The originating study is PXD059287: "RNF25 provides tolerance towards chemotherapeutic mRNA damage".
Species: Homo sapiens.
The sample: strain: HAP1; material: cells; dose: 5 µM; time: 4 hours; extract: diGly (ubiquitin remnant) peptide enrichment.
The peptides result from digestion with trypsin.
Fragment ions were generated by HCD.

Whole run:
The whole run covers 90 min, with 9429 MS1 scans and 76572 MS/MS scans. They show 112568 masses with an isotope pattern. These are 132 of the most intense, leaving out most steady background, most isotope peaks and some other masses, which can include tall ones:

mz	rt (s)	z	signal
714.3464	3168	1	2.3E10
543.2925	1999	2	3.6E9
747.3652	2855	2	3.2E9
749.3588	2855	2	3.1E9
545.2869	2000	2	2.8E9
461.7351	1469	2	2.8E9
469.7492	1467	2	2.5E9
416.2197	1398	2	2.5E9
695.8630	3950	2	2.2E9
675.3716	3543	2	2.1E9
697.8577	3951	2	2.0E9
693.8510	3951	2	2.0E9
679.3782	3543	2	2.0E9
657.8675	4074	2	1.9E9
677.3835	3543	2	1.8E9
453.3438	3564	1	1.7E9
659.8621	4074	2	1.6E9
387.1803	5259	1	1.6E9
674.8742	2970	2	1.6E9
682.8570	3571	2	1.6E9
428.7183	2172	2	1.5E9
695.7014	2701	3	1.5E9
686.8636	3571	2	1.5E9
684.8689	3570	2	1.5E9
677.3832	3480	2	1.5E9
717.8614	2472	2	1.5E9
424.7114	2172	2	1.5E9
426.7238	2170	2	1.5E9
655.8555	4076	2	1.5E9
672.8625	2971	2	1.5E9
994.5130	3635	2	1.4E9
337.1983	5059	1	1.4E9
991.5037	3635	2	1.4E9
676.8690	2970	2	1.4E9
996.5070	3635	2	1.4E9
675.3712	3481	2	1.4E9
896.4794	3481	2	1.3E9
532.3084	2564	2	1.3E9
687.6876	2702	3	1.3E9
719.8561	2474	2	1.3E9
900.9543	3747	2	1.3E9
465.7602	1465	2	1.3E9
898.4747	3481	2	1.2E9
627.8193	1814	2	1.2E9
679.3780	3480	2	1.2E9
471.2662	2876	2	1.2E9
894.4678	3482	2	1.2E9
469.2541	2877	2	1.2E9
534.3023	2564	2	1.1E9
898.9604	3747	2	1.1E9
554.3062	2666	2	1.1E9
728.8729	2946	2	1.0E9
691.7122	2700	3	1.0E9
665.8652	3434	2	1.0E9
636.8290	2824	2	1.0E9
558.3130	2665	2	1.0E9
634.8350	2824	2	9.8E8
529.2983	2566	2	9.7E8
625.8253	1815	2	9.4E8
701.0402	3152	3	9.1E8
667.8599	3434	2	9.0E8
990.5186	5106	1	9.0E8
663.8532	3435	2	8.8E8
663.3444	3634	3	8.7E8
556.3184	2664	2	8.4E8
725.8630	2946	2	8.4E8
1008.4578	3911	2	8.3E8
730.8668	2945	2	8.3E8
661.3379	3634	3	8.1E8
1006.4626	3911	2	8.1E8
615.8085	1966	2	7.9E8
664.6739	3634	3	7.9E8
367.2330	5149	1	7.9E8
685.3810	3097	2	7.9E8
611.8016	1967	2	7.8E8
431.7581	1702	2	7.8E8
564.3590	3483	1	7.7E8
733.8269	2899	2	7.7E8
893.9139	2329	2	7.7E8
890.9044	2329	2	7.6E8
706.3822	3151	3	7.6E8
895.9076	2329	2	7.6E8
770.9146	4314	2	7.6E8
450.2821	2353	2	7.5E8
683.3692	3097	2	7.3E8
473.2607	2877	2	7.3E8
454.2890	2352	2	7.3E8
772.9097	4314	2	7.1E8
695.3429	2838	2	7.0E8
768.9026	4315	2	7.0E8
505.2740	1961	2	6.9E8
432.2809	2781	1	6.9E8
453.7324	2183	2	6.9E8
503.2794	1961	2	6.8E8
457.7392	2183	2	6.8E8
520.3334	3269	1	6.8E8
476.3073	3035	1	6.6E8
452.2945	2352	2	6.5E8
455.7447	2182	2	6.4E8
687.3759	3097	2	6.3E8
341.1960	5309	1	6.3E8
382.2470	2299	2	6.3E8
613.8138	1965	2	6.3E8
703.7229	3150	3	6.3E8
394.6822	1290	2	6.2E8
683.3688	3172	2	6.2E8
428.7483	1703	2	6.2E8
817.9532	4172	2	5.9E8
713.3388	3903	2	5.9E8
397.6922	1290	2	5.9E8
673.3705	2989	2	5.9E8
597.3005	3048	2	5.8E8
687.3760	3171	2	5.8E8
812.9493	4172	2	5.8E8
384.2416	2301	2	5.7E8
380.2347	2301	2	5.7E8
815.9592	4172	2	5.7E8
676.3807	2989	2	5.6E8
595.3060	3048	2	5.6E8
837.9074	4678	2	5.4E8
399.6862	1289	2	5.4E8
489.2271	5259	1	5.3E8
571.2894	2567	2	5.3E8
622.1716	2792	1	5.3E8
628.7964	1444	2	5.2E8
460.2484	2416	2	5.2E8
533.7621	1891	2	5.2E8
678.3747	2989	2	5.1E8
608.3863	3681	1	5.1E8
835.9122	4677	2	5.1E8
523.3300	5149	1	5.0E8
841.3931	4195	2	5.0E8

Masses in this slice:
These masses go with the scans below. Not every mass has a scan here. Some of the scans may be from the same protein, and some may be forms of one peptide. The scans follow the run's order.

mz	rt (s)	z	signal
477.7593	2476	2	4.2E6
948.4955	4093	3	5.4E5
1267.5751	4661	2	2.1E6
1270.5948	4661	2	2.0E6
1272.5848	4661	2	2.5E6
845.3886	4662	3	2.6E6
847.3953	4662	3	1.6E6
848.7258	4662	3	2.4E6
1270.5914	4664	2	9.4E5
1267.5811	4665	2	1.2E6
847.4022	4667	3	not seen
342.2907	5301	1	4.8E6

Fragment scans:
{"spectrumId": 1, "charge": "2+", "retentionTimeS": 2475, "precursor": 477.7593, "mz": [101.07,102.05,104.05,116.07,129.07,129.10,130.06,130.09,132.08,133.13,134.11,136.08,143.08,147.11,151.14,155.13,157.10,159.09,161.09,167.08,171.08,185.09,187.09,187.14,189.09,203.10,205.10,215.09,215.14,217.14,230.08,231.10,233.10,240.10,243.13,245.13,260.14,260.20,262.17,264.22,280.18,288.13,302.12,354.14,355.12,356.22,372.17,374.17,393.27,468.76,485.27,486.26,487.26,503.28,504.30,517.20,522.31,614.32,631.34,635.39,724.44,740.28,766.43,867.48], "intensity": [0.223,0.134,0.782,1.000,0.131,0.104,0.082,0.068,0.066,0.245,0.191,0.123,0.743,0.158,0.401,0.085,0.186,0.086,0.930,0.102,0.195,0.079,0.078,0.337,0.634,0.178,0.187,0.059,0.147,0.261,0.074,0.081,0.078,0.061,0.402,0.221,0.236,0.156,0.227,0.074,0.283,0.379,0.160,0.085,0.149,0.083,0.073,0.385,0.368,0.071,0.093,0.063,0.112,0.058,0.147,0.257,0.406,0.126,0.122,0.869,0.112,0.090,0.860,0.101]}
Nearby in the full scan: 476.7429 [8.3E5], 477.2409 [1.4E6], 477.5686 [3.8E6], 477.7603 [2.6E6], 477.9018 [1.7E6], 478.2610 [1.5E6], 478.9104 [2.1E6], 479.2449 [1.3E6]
Peak annotations: 147.11 [y_1], 635.39 [y_4], 766.43 [y_5], 189.09 [b_2], 129.10 [y_1-H2O], 130.09 [y_1-NH3], 171.08 [b_2-H2O], 302.12 [b_3-H2O], 161.09 [a_2], 468.76 [precursor-H2O²⁺], 104.05 [imm. M]
Plausible peptides:
#1 TSMK(+114.04)FVK (40%)
#2 another sequence or form (60%)
Protein: Collectin-10 (COLEC10, Q9Y6Z7), if the peptide is right

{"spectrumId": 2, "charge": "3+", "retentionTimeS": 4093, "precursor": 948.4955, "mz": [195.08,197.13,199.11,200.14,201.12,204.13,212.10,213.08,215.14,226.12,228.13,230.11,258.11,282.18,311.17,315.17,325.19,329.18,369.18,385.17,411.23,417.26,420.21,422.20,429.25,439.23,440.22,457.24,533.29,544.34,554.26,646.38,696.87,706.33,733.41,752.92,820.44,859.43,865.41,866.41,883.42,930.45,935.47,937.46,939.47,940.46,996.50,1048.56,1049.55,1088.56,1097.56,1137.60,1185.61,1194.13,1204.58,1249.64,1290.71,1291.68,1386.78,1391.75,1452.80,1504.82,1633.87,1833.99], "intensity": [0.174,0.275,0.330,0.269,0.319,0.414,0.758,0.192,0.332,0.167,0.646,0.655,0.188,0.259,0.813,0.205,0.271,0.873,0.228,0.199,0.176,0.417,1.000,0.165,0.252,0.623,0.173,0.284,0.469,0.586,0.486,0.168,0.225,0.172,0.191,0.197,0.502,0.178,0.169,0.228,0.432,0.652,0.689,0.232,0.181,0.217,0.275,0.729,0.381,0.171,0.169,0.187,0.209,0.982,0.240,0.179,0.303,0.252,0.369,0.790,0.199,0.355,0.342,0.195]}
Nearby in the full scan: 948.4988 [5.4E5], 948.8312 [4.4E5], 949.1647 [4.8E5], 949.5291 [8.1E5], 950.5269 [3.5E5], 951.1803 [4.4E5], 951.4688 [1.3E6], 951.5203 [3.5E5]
Peak annotations: 204.13 [y_2], 420.21 [y_4], 533.29 [y_5], 646.38 [y_6], 733.41 [y_7], 820.44 [y_8], 935.47 [y_9], 1048.56 [y_10], 1290.71 [y_11], 1391.75 [y_12], 1504.82 [y_13], 752.92 [y_13²⁺], 1633.87 [y_14], 1833.99 [y_16], 1088.56 [y_19²⁺], 1194.13 [y_21²⁺], 228.13 [b_3], 329.18 [b_4], 457.24 [b_5], 315.17 [y_3-H2O], 1185.61 [y_21-NH3²⁺], 1249.64 [y_22-NH3²⁺], 311.17 [b_4-H2O], 439.23 [b_5-H2O], 440.22 [b_5-NH3], 200.14 [a_3], 429.25 [a_5], 197.13 [internal IT-H2O], 201.12 [internal SL], 212.10 [internal PN], 215.14 [internal IT], 226.12 [internal QP], 230.11 [internal TQ], 325.19 [internal PNI], 554.26 [internal PNIND]
Plausible peptides:
#1 GGITQPNINDSLEITK(+114.04)LDSSIISEGK (99%)
Protein: Cell division cycle protein 27 homolog (CDC27, P30260)

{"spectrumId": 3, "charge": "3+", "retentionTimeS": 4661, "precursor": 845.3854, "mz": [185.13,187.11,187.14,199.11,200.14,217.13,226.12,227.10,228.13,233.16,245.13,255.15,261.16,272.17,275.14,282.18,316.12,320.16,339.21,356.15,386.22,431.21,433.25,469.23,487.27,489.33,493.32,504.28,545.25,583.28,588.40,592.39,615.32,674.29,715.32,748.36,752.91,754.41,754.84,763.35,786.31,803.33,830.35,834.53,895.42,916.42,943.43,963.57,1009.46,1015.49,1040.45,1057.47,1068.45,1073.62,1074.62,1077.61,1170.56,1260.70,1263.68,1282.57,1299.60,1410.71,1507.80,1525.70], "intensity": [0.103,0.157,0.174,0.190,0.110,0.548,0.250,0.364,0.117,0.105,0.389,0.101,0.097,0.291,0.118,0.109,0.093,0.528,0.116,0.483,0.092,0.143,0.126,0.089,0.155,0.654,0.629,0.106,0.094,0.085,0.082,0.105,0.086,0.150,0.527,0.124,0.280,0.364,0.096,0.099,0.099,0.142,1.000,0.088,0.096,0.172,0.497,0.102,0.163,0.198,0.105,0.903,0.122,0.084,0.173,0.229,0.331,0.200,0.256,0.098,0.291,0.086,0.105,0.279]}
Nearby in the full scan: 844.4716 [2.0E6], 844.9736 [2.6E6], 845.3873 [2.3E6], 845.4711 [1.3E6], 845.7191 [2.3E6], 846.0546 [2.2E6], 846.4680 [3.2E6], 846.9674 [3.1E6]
Peak annotations: 272.17 [y_2], 386.22 [y_3], 487.27 [y_4], 715.32 [y_5], 830.35 [y_6], 943.43 [y_7], 1057.47 [y_8], 1170.56 [y_9], 1299.60 [y_10], 1525.70 [y_12], 763.35 [y_12²⁺], 320.16 [b_3], 433.25 [b_4], 504.28 [b_5], 748.36 [b_7], 895.42 [b_8], 1009.46 [b_9], 255.15 [y_2-NH3], 1040.45 [y_8-NH3], 1282.57 [y_10-NH3], 754.84 [y_12-NH3²⁺], 615.32 [b_6-H2O], 185.13 [internal LA], 199.11 [internal PE-CO], 200.14 [internal IN-CO], 227.10 [internal PE], 228.13 [internal IN], 233.16 [internal FL-CO], 261.16 [internal FL], 316.12 [internal AED], 356.15 [internal PEE], 469.23 [internal PEEI], 583.28 [internal PEEIN]
Plausible peptides:
#1 TAFLAEDFNPEEINLDC[+125.0477]TNPR (90%)
Protein: Rab-like protein 3 (RABL3, Q5HYI8)

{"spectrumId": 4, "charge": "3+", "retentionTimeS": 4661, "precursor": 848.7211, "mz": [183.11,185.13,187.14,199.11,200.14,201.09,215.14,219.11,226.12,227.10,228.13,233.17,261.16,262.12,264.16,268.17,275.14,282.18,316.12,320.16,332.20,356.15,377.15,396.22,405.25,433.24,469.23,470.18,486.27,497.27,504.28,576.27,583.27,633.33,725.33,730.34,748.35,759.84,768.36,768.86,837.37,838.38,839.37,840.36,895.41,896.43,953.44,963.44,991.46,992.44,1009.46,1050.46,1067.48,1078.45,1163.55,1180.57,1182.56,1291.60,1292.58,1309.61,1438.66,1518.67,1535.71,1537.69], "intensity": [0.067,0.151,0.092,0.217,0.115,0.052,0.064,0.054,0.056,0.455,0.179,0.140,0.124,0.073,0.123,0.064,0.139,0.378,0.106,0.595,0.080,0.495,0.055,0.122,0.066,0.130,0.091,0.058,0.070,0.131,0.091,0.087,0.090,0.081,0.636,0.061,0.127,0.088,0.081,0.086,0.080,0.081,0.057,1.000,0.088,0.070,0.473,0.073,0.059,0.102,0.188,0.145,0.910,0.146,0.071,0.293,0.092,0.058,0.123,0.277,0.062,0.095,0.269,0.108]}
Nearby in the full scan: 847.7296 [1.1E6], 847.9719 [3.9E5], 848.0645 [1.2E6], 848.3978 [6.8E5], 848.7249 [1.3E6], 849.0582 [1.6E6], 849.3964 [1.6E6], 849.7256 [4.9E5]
Compared with scan 3, this peptide measures about 10.01 Da heavier. Recurring here: scan 3's b_3, b_4, b_5, b_7 and b_9. Moved by the same mass: scan 3's y_2 to 282.18, y_3 to 396.22, y_4 to 497.27, y_5 to 725.33, y_6 to 840.36.
Peak annotations: 185.13 [y_1], 282.18 [y_2], 396.22 [y_3], 497.27 [y_4], 725.33 [y_5], 840.36 [y_6], 953.44 [y_7], 1067.48 [y_8], 1180.57 [y_9], 1309.61 [y_10], 1438.66 [y_11], 1535.71 [y_12], 768.36 [y_12²⁺], 320.16 [b_3], 433.24 [b_4], 504.28 [b_5], 633.33 [b_6], 748.35 [b_7], 1009.46 [b_9], 1050.46 [y_8-NH3], 1163.55 [y_9-NH3], 1291.60 [y_10-H2O], 1292.58 [y_10-NH3], 1518.67 [y_12-NH3], 759.84 [y_12-NH3²⁺], 486.27 [b_5-H2O], 730.34 [b_7-H2O], 991.46 [b_9-H2O], 992.44 [b_9-NH3], 405.25 [a_4], 199.11 [internal PE-CO], 200.14 [internal IN-CO], 201.09 [internal AE], 219.11 [internal AF], 227.10 [internal PE], 228.13 [internal IN], 233.17 [internal FL-CO], 261.16 [internal FL], 262.12 [internal FN], 316.12 [internal AED], 332.20 [internal AFL], 356.15 [internal PEE], 377.15 [internal DFN], 469.23 [internal PEEI], 768.86 [y_12²⁺ iso1]
Plausible peptides:
#1 TAFLAEDFNPEEINLDC[+125.0477]TNPR[+10.0083] (90%)
Protein: Rab-like protein 3 (RABL3, Q5HYI8)

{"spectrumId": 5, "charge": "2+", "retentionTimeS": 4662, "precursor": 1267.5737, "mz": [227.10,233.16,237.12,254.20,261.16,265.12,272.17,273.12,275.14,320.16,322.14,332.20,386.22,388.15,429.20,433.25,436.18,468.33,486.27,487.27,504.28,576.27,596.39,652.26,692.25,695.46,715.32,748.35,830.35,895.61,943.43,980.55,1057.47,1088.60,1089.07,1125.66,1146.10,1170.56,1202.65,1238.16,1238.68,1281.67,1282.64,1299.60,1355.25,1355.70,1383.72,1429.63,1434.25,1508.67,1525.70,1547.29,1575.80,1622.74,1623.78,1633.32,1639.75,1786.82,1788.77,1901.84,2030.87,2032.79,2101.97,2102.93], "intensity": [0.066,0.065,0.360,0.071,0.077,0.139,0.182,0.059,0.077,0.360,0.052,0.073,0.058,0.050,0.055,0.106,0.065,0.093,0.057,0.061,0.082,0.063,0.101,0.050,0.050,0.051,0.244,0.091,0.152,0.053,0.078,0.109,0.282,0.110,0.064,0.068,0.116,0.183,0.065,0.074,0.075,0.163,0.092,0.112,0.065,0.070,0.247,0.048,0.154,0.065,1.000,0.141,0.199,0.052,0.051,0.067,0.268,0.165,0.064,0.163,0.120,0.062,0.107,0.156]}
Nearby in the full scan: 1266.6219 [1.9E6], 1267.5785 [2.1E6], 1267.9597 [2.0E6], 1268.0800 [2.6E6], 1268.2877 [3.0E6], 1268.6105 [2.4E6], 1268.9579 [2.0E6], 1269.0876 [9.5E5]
The same neutral mass as scan 3, at another charge and at about the same time. Recurring here: scan 3's y_4, y_5, y_6, y_7, y_8, y_9, y_10 and y_12.
Peak annotations: 272.17 [y_2], 386.22 [y_3], 487.27 [y_4], 715.32 [y_5], 830.35 [y_6], 943.43 [y_7], 1057.47 [y_8], 1170.56 [y_9], 1299.60 [y_10], 1525.70 [y_12], 1639.75 [y_13], 1786.82 [y_14], 1901.84 [y_15], 2030.87 [y_16], 320.16 [b_3], 433.25 [b_4], 504.28 [b_5], 748.35 [b_7], 1508.67 [y_12-NH3], 486.27 [b_5-H2O], 227.10 [internal PE], 233.16 [internal FL-CO], 261.16 [internal FL], 332.20 [internal AFL], 429.20 [internal LAED]
Plausible peptides:
#1 TAFLAEDFNPEEINLDC[+125.0477]TNPR (90%)
Protein: Rab-like protein 3 (RABL3, Q5HYI8)

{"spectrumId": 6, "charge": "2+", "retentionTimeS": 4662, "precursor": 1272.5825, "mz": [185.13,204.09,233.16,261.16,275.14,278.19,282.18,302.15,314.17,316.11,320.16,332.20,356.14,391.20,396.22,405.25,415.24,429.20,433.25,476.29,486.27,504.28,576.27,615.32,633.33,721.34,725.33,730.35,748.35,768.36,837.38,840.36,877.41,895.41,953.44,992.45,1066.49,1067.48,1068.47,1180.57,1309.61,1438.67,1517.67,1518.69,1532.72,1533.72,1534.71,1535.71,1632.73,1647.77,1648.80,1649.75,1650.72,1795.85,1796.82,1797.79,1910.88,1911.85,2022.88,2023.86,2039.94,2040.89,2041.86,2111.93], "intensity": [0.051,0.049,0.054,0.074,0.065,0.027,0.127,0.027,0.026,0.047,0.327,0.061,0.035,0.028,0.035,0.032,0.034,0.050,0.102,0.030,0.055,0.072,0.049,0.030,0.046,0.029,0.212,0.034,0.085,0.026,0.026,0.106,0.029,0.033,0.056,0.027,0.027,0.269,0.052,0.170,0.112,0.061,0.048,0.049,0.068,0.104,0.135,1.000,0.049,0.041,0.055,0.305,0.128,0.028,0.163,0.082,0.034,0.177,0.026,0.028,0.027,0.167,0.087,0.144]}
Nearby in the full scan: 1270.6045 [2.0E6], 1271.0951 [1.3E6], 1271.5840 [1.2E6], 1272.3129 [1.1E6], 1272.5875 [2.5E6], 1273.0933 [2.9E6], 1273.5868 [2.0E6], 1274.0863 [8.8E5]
The same neutral mass as scan 4, in a different charge state and at about the same time. Recurring here: that scan's y_5, y_6, y_7, y_8, y_9, y_10, y_12 and y_12²⁺.
Peak annotations: 185.13 [y_1], 282.18 [y_2], 396.22 [y_3], 725.33 [y_5], 840.36 [y_6], 953.44 [y_7], 1067.48 [y_8], 1180.57 [y_9], 1309.61 [y_10], 1535.71 [y_12], 768.36 [y_12²⁺], 1649.75 [y_13], 1796.82 [y_14], 1911.85 [y_15], 2040.89 [y_16], 2111.93 [y_17], 320.16 [b_3], 433.25 [b_4], 504.28 [b_5], 633.33 [b_6], 748.35 [b_7], 1518.69 [y_12-NH3], 1632.73 [y_13-NH3], 2022.88 [y_16-H2O], 2023.86 [y_16-NH3], 302.15 [b_3-H2O], 415.24 [b_4-H2O], 486.27 [b_5-H2O], 615.32 [b_6-H2O], 730.35 [b_7-H2O], 877.41 [b_8-H2O], 405.25 [a_4], 476.29 [a_5], 233.16 [internal FL-CO], 261.16 [internal FL], 314.17 [internal LAE], 316.11 [internal AED], 332.20 [internal AFL], 356.14 [internal PEE], 429.20 [internal LAED]
Plausible peptides:
#1 TAFLAEDFNPEEINLDC[+125.0477]TNPR[+10.0083] (90%)
Protein: Rab-like protein 3 (RABL3, Q5HYI8)

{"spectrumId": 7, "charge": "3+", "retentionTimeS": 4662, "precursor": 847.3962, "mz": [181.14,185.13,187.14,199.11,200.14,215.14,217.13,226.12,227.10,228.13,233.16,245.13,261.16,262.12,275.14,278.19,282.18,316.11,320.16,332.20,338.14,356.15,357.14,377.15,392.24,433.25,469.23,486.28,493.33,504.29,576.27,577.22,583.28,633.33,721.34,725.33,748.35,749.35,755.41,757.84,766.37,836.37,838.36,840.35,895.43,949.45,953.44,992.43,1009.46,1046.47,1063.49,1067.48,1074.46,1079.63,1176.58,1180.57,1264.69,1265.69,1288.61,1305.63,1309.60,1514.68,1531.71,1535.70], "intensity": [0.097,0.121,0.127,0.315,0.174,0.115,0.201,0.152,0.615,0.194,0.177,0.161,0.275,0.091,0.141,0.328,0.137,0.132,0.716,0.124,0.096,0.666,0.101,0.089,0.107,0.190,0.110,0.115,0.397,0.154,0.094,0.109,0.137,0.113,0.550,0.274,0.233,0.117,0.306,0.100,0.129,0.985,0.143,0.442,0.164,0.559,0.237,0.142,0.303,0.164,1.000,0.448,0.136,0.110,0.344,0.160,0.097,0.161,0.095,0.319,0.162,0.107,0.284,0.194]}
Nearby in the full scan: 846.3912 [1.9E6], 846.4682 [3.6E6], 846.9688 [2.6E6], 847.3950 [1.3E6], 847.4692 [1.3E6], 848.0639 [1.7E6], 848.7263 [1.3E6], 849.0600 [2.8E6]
Compared with scan 3, the neutral mass is about 6.03 Da heavier. Recurring here: scan 3's b_3, b_4, b_5, b_7, b_8 and b_9. Moved by the same mass: scan 3's y_5 to 721.34, y_6 to 836.37, y_7 to 949.45, y_8 to 1063.49, y_9 to 1176.58.
Peak annotations: 181.14 [y_1], 278.19 [y_2], 392.24 [y_3], 721.34 [y_5], 836.37 [y_6], 949.45 [y_7], 1063.49 [y_8], 1176.58 [y_9], 1305.63 [y_10], 1531.71 [y_12], 766.37 [y_12²⁺], 320.16 [b_3], 433.25 [b_4], 504.29 [b_5], 633.33 [b_6], 748.35 [b_7], 895.43 [b_8], 1009.46 [b_9], 1046.47 [y_8-NH3], 1514.68 [y_12-NH3], 757.84 [y_12-NH3²⁺], 992.43 [b_9-NH3], 185.13 [internal LA], 199.11 [internal PE-CO], 200.14 [internal IN-CO], 227.10 [internal PE], 228.13 [internal IN], 233.16 [internal FL-CO], 261.16 [internal FL], 262.12 [internal FN], 316.11 [internal AED], 332.20 [internal AFL], 338.14 [internal PEE-H2O], 356.15 [internal PEE], 377.15 [internal DFN], 469.23 [internal PEEI], 583.28 [internal PEEIN]
Plausible peptides:
#1 TAFLAEDFNPEEINLDC[+125.0477]TNPR[+6.0201] (90%)
Protein: Rab-like protein 3 (RABL3, Q5HYI8)

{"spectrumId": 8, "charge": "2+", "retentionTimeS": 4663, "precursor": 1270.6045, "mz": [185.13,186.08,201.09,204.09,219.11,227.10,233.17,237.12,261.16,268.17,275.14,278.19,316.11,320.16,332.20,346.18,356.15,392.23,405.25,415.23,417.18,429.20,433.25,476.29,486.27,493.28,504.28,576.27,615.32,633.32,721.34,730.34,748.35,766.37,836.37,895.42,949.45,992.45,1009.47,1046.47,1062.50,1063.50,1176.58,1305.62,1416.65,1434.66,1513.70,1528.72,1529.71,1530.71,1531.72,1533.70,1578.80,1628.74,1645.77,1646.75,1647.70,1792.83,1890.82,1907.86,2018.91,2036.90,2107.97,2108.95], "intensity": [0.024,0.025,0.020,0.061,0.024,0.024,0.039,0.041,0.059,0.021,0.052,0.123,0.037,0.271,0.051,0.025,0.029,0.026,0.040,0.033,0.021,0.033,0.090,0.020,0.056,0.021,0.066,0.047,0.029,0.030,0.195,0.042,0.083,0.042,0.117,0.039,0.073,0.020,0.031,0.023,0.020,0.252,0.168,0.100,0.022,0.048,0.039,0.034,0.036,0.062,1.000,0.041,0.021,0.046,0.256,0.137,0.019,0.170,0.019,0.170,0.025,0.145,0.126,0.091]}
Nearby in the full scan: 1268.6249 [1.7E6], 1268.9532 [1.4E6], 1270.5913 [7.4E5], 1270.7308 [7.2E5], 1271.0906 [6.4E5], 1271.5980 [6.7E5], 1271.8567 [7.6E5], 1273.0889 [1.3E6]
Same neutral mass as scan 7, in a different charge state and at about the same time. Shared peaks include scan 7's y_5, y_6, y_7, y_8, y_9, y_10, y_12 and y_12²⁺.
Peak annotations: 278.19 [y_2], 392.23 [y_3], 493.28 [y_4], 721.34 [y_5], 836.37 [y_6], 949.45 [y_7], 1063.50 [y_8], 1176.58 [y_9], 1305.62 [y_10], 1434.66 [y_11], 1531.72 [y_12], 766.37 [y_12²⁺], 1645.77 [y_13], 1792.83 [y_14], 1907.86 [y_15], 2036.90 [y_16], 320.16 [b_3], 433.25 [b_4], 504.28 [b_5], 633.32 [b_6], 748.35 [b_7], 895.42 [b_8], 1009.47 [b_9], 261.16 [y_2-NH3], 1046.47 [y_8-NH3], 1416.65 [y_11-H2O], 1513.70 [y_12-H2O], 1628.74 [y_13-NH3], 1890.82 [y_15-NH3], 2018.91 [y_16-H2O], 415.23 [b_4-H2O], 486.27 [b_5-H2O], 615.32 [b_6-H2O], 730.34 [b_7-H2O], 992.45 [b_9-NH3], 405.25 [a_4], 476.29 [a_5], 185.13 [internal LA], 201.09 [internal AE], 219.11 [internal AF], 227.10 [internal PE], 316.11 [internal AED], 332.20 [internal AFL], 356.15 [internal PEE], 429.20 [internal LAED]
Plausible peptides:
#1 TAFLAEDFNPEEINLDC[+125.0477]TNPR[+6.0201] (90%)
Protein: Rab-like protein 3 (RABL3, Q5HYI8)

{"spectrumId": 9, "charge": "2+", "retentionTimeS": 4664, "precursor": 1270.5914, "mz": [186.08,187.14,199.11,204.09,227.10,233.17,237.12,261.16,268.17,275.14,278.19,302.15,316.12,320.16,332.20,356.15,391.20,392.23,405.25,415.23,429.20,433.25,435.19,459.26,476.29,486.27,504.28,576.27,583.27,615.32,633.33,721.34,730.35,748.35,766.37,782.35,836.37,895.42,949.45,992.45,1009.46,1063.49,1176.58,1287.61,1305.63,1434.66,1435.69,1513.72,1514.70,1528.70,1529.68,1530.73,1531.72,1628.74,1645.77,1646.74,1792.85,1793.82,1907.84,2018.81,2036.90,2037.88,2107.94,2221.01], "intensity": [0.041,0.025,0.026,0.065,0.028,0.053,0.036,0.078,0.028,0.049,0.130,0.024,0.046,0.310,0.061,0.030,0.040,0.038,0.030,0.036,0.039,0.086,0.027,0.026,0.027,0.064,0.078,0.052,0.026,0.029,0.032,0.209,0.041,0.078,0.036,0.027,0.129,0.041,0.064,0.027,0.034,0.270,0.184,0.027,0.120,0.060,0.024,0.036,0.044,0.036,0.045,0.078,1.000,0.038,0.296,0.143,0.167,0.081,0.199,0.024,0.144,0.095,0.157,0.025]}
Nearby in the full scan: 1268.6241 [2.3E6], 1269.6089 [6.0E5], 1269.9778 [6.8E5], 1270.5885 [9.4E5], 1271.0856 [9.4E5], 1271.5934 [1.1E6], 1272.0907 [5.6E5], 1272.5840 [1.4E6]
The same neutral mass as scan 7, at another charge and at about the same time. Shared peaks include that scan's y_5, y_6, y_7, y_8, y_9, y_10, y_12 and y_12²⁺.
Peak annotations: 278.19 [y_2], 392.23 [y_3], 721.34 [y_5], 836.37 [y_6], 949.45 [y_7], 1063.49 [y_8], 1176.58 [y_9], 1305.63 [y_10], 1434.66 [y_11], 1531.72 [y_12], 766.37 [y_12²⁺], 1645.77 [y_13], 1792.85 [y_14], 1907.84 [y_15], 2036.90 [y_16], 2107.94 [y_17], 2221.01 [y_18], 320.16 [b_3], 433.25 [b_4], 504.28 [b_5], 633.33 [b_6], 748.35 [b_7], 895.42 [b_8], 1009.46 [b_9], 261.16 [y_2-NH3], 1287.61 [y_10-H2O], 1513.72 [y_12-H2O], 1514.70 [y_12-NH3], 1628.74 [y_13-NH3], 302.15 [b_3-H2O], 415.23 [b_4-H2O], 486.27 [b_5-H2O], 615.32 [b_6-H2O], 730.35 [b_7-H2O], 992.45 [b_9-NH3], 476.29 [a_5], 199.11 [internal PE-CO], 227.10 [internal PE], 316.12 [internal AED], 332.20 [internal AFL], 356.15 [internal PEE], 429.20 [internal LAED], 583.27 [internal PEEIN]
Plausible peptides:
#1 TAFLAEDFNPEEINLDC[+125.0477]TNPR[+6.0201] (90%)
Protein: Rab-like protein 3 (RABL3, Q5HYI8)

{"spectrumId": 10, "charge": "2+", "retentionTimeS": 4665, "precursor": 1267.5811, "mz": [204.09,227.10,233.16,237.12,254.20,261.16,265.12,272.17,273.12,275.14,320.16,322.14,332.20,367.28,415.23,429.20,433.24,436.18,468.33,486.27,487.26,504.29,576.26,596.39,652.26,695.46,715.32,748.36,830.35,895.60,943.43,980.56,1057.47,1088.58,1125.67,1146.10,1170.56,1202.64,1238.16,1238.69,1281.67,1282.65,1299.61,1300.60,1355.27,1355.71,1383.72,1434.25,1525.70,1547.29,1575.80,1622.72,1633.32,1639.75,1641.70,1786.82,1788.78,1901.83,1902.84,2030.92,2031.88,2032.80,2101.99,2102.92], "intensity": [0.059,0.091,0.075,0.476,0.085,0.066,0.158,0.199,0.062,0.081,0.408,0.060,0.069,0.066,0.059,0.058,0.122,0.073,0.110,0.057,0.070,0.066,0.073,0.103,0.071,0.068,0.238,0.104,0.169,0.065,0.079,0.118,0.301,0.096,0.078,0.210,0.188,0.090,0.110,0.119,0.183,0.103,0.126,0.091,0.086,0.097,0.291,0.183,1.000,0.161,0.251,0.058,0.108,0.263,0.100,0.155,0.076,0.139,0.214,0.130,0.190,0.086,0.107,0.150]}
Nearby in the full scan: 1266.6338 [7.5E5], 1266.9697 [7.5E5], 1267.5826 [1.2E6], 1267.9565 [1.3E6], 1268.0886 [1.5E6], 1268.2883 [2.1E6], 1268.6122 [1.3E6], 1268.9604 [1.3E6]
The same neutral mass as scan 3, at another charge and at about the same time. The peaks in common include scan 3's y_4, y_5, y_6, y_7, y_8, y_9, y_10 and y_12.
Peak annotations: 272.17 [y_2], 487.26 [y_4], 715.32 [y_5], 830.35 [y_6], 943.43 [y_7], 1057.47 [y_8], 1170.56 [y_9], 1299.61 [y_10], 1525.70 [y_12], 1639.75 [y_13], 1786.82 [y_14], 1901.83 [y_15], 2030.92 [y_16], 320.16 [b_3], 433.24 [b_4], 504.29 [b_5], 748.36 [b_7], 1622.72 [y_13-NH3], 415.23 [b_4-H2O], 486.27 [b_5-H2O], 227.10 [internal PE], 233.16 [internal FL-CO], 261.16 [internal FL], 332.20 [internal AFL], 429.20 [internal LAED], 1902.84 [y_15 iso1]
Plausible peptides:
#1 TAFLAEDFNPEEINLDC[+125.0477]TNPR (90%)
Protein: Rab-like protein 3 (RABL3, Q5HYI8)

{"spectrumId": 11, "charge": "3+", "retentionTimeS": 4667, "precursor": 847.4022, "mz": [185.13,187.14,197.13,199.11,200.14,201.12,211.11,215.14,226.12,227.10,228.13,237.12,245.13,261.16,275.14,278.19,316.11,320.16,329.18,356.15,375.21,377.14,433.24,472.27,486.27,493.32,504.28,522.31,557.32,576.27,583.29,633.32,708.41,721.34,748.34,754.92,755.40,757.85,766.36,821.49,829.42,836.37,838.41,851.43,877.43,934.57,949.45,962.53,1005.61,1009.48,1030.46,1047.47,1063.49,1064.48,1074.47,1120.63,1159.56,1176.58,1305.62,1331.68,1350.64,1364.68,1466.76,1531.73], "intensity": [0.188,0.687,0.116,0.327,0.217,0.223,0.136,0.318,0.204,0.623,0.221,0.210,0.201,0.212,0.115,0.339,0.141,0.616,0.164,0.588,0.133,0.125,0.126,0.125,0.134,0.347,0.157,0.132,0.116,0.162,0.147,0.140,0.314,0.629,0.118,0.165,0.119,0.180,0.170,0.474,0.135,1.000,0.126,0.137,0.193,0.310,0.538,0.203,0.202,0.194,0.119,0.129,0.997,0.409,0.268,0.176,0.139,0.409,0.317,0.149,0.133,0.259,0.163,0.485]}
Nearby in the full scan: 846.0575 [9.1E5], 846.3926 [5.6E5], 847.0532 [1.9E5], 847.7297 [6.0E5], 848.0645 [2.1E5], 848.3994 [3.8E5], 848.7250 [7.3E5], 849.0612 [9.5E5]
The same neutral mass as scan 8, at another charge and at about the same time. Recurring here: scan 8's y_5, y_6, y_7, y_8, y_9, y_10, y_12 and y_12²⁺.
Peak annotations: 278.19 [y_2], 721.34 [y_5], 836.37 [y_6], 949.45 [y_7], 1063.49 [y_8], 1176.58 [y_9], 1305.62 [y_10], 1531.73 [y_12], 766.36 [y_12²⁺], 320.16 [b_3], 433.24 [b_4], 504.28 [b_5], 633.32 [b_6], 748.34 [b_7], 1009.48 [b_9], 261.16 [y_2-NH3], 375.21 [y_3-NH3], 1159.56 [y_9-NH3], 757.85 [y_12-NH3²⁺], 486.27 [b_5-H2O], 877.43 [b_8-H2O], 185.13 [internal LA], 199.11 [internal PE-CO], 200.14 [internal IN-CO], 227.10 [internal PE], 228.13 [internal IN], 316.11 [internal AED], 356.15 [internal PEE], 377.14 [internal DFN]
Plausible peptides:
#1 TAFLAEDFNPEEINLDC[+125.0477]TNPR[+6.0201] (90%)
Protein: Rab-like protein 3 (RABL3, Q5HYI8)

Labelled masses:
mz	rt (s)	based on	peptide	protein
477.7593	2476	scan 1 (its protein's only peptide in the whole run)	TSMK(+114.04)FVK (only a guess)	COLEC10, if the peptide is right (rests on one peptide)
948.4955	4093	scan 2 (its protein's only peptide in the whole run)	GGITQPNINDSLEITK(+114.04)LDSSIISEGK	CDC27 (rests on one peptide)
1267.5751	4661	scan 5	TAFLAEDFNPEEINLDC[+125.0477]TNPR	RABL3
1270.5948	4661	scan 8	TAFLAEDFNPEEINLDC[+125.0477]TNPR[+6.0201]	RABL3
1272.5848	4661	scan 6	TAFLAEDFNPEEINLDC[+125.0477]TNPR[+10.0083]	RABL3
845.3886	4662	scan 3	TAFLAEDFNPEEINLDC[+125.0477]TNPR	RABL3
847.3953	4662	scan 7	TAFLAEDFNPEEINLDC[+125.0477]TNPR[+6.0201]	RABL3
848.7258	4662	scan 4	TAFLAEDFNPEEINLDC[+125.0477]TNPR[+10.0083]	RABL3
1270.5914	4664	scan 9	TAFLAEDFNPEEINLDC[+125.0477]TNPR[+6.0201]	RABL3
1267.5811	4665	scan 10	TAFLAEDFNPEEINLDC[+125.0477]TNPR	RABL3
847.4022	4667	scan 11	TAFLAEDFNPEEINLDC[+125.0477]TNPR[+6.0201]	RABL3
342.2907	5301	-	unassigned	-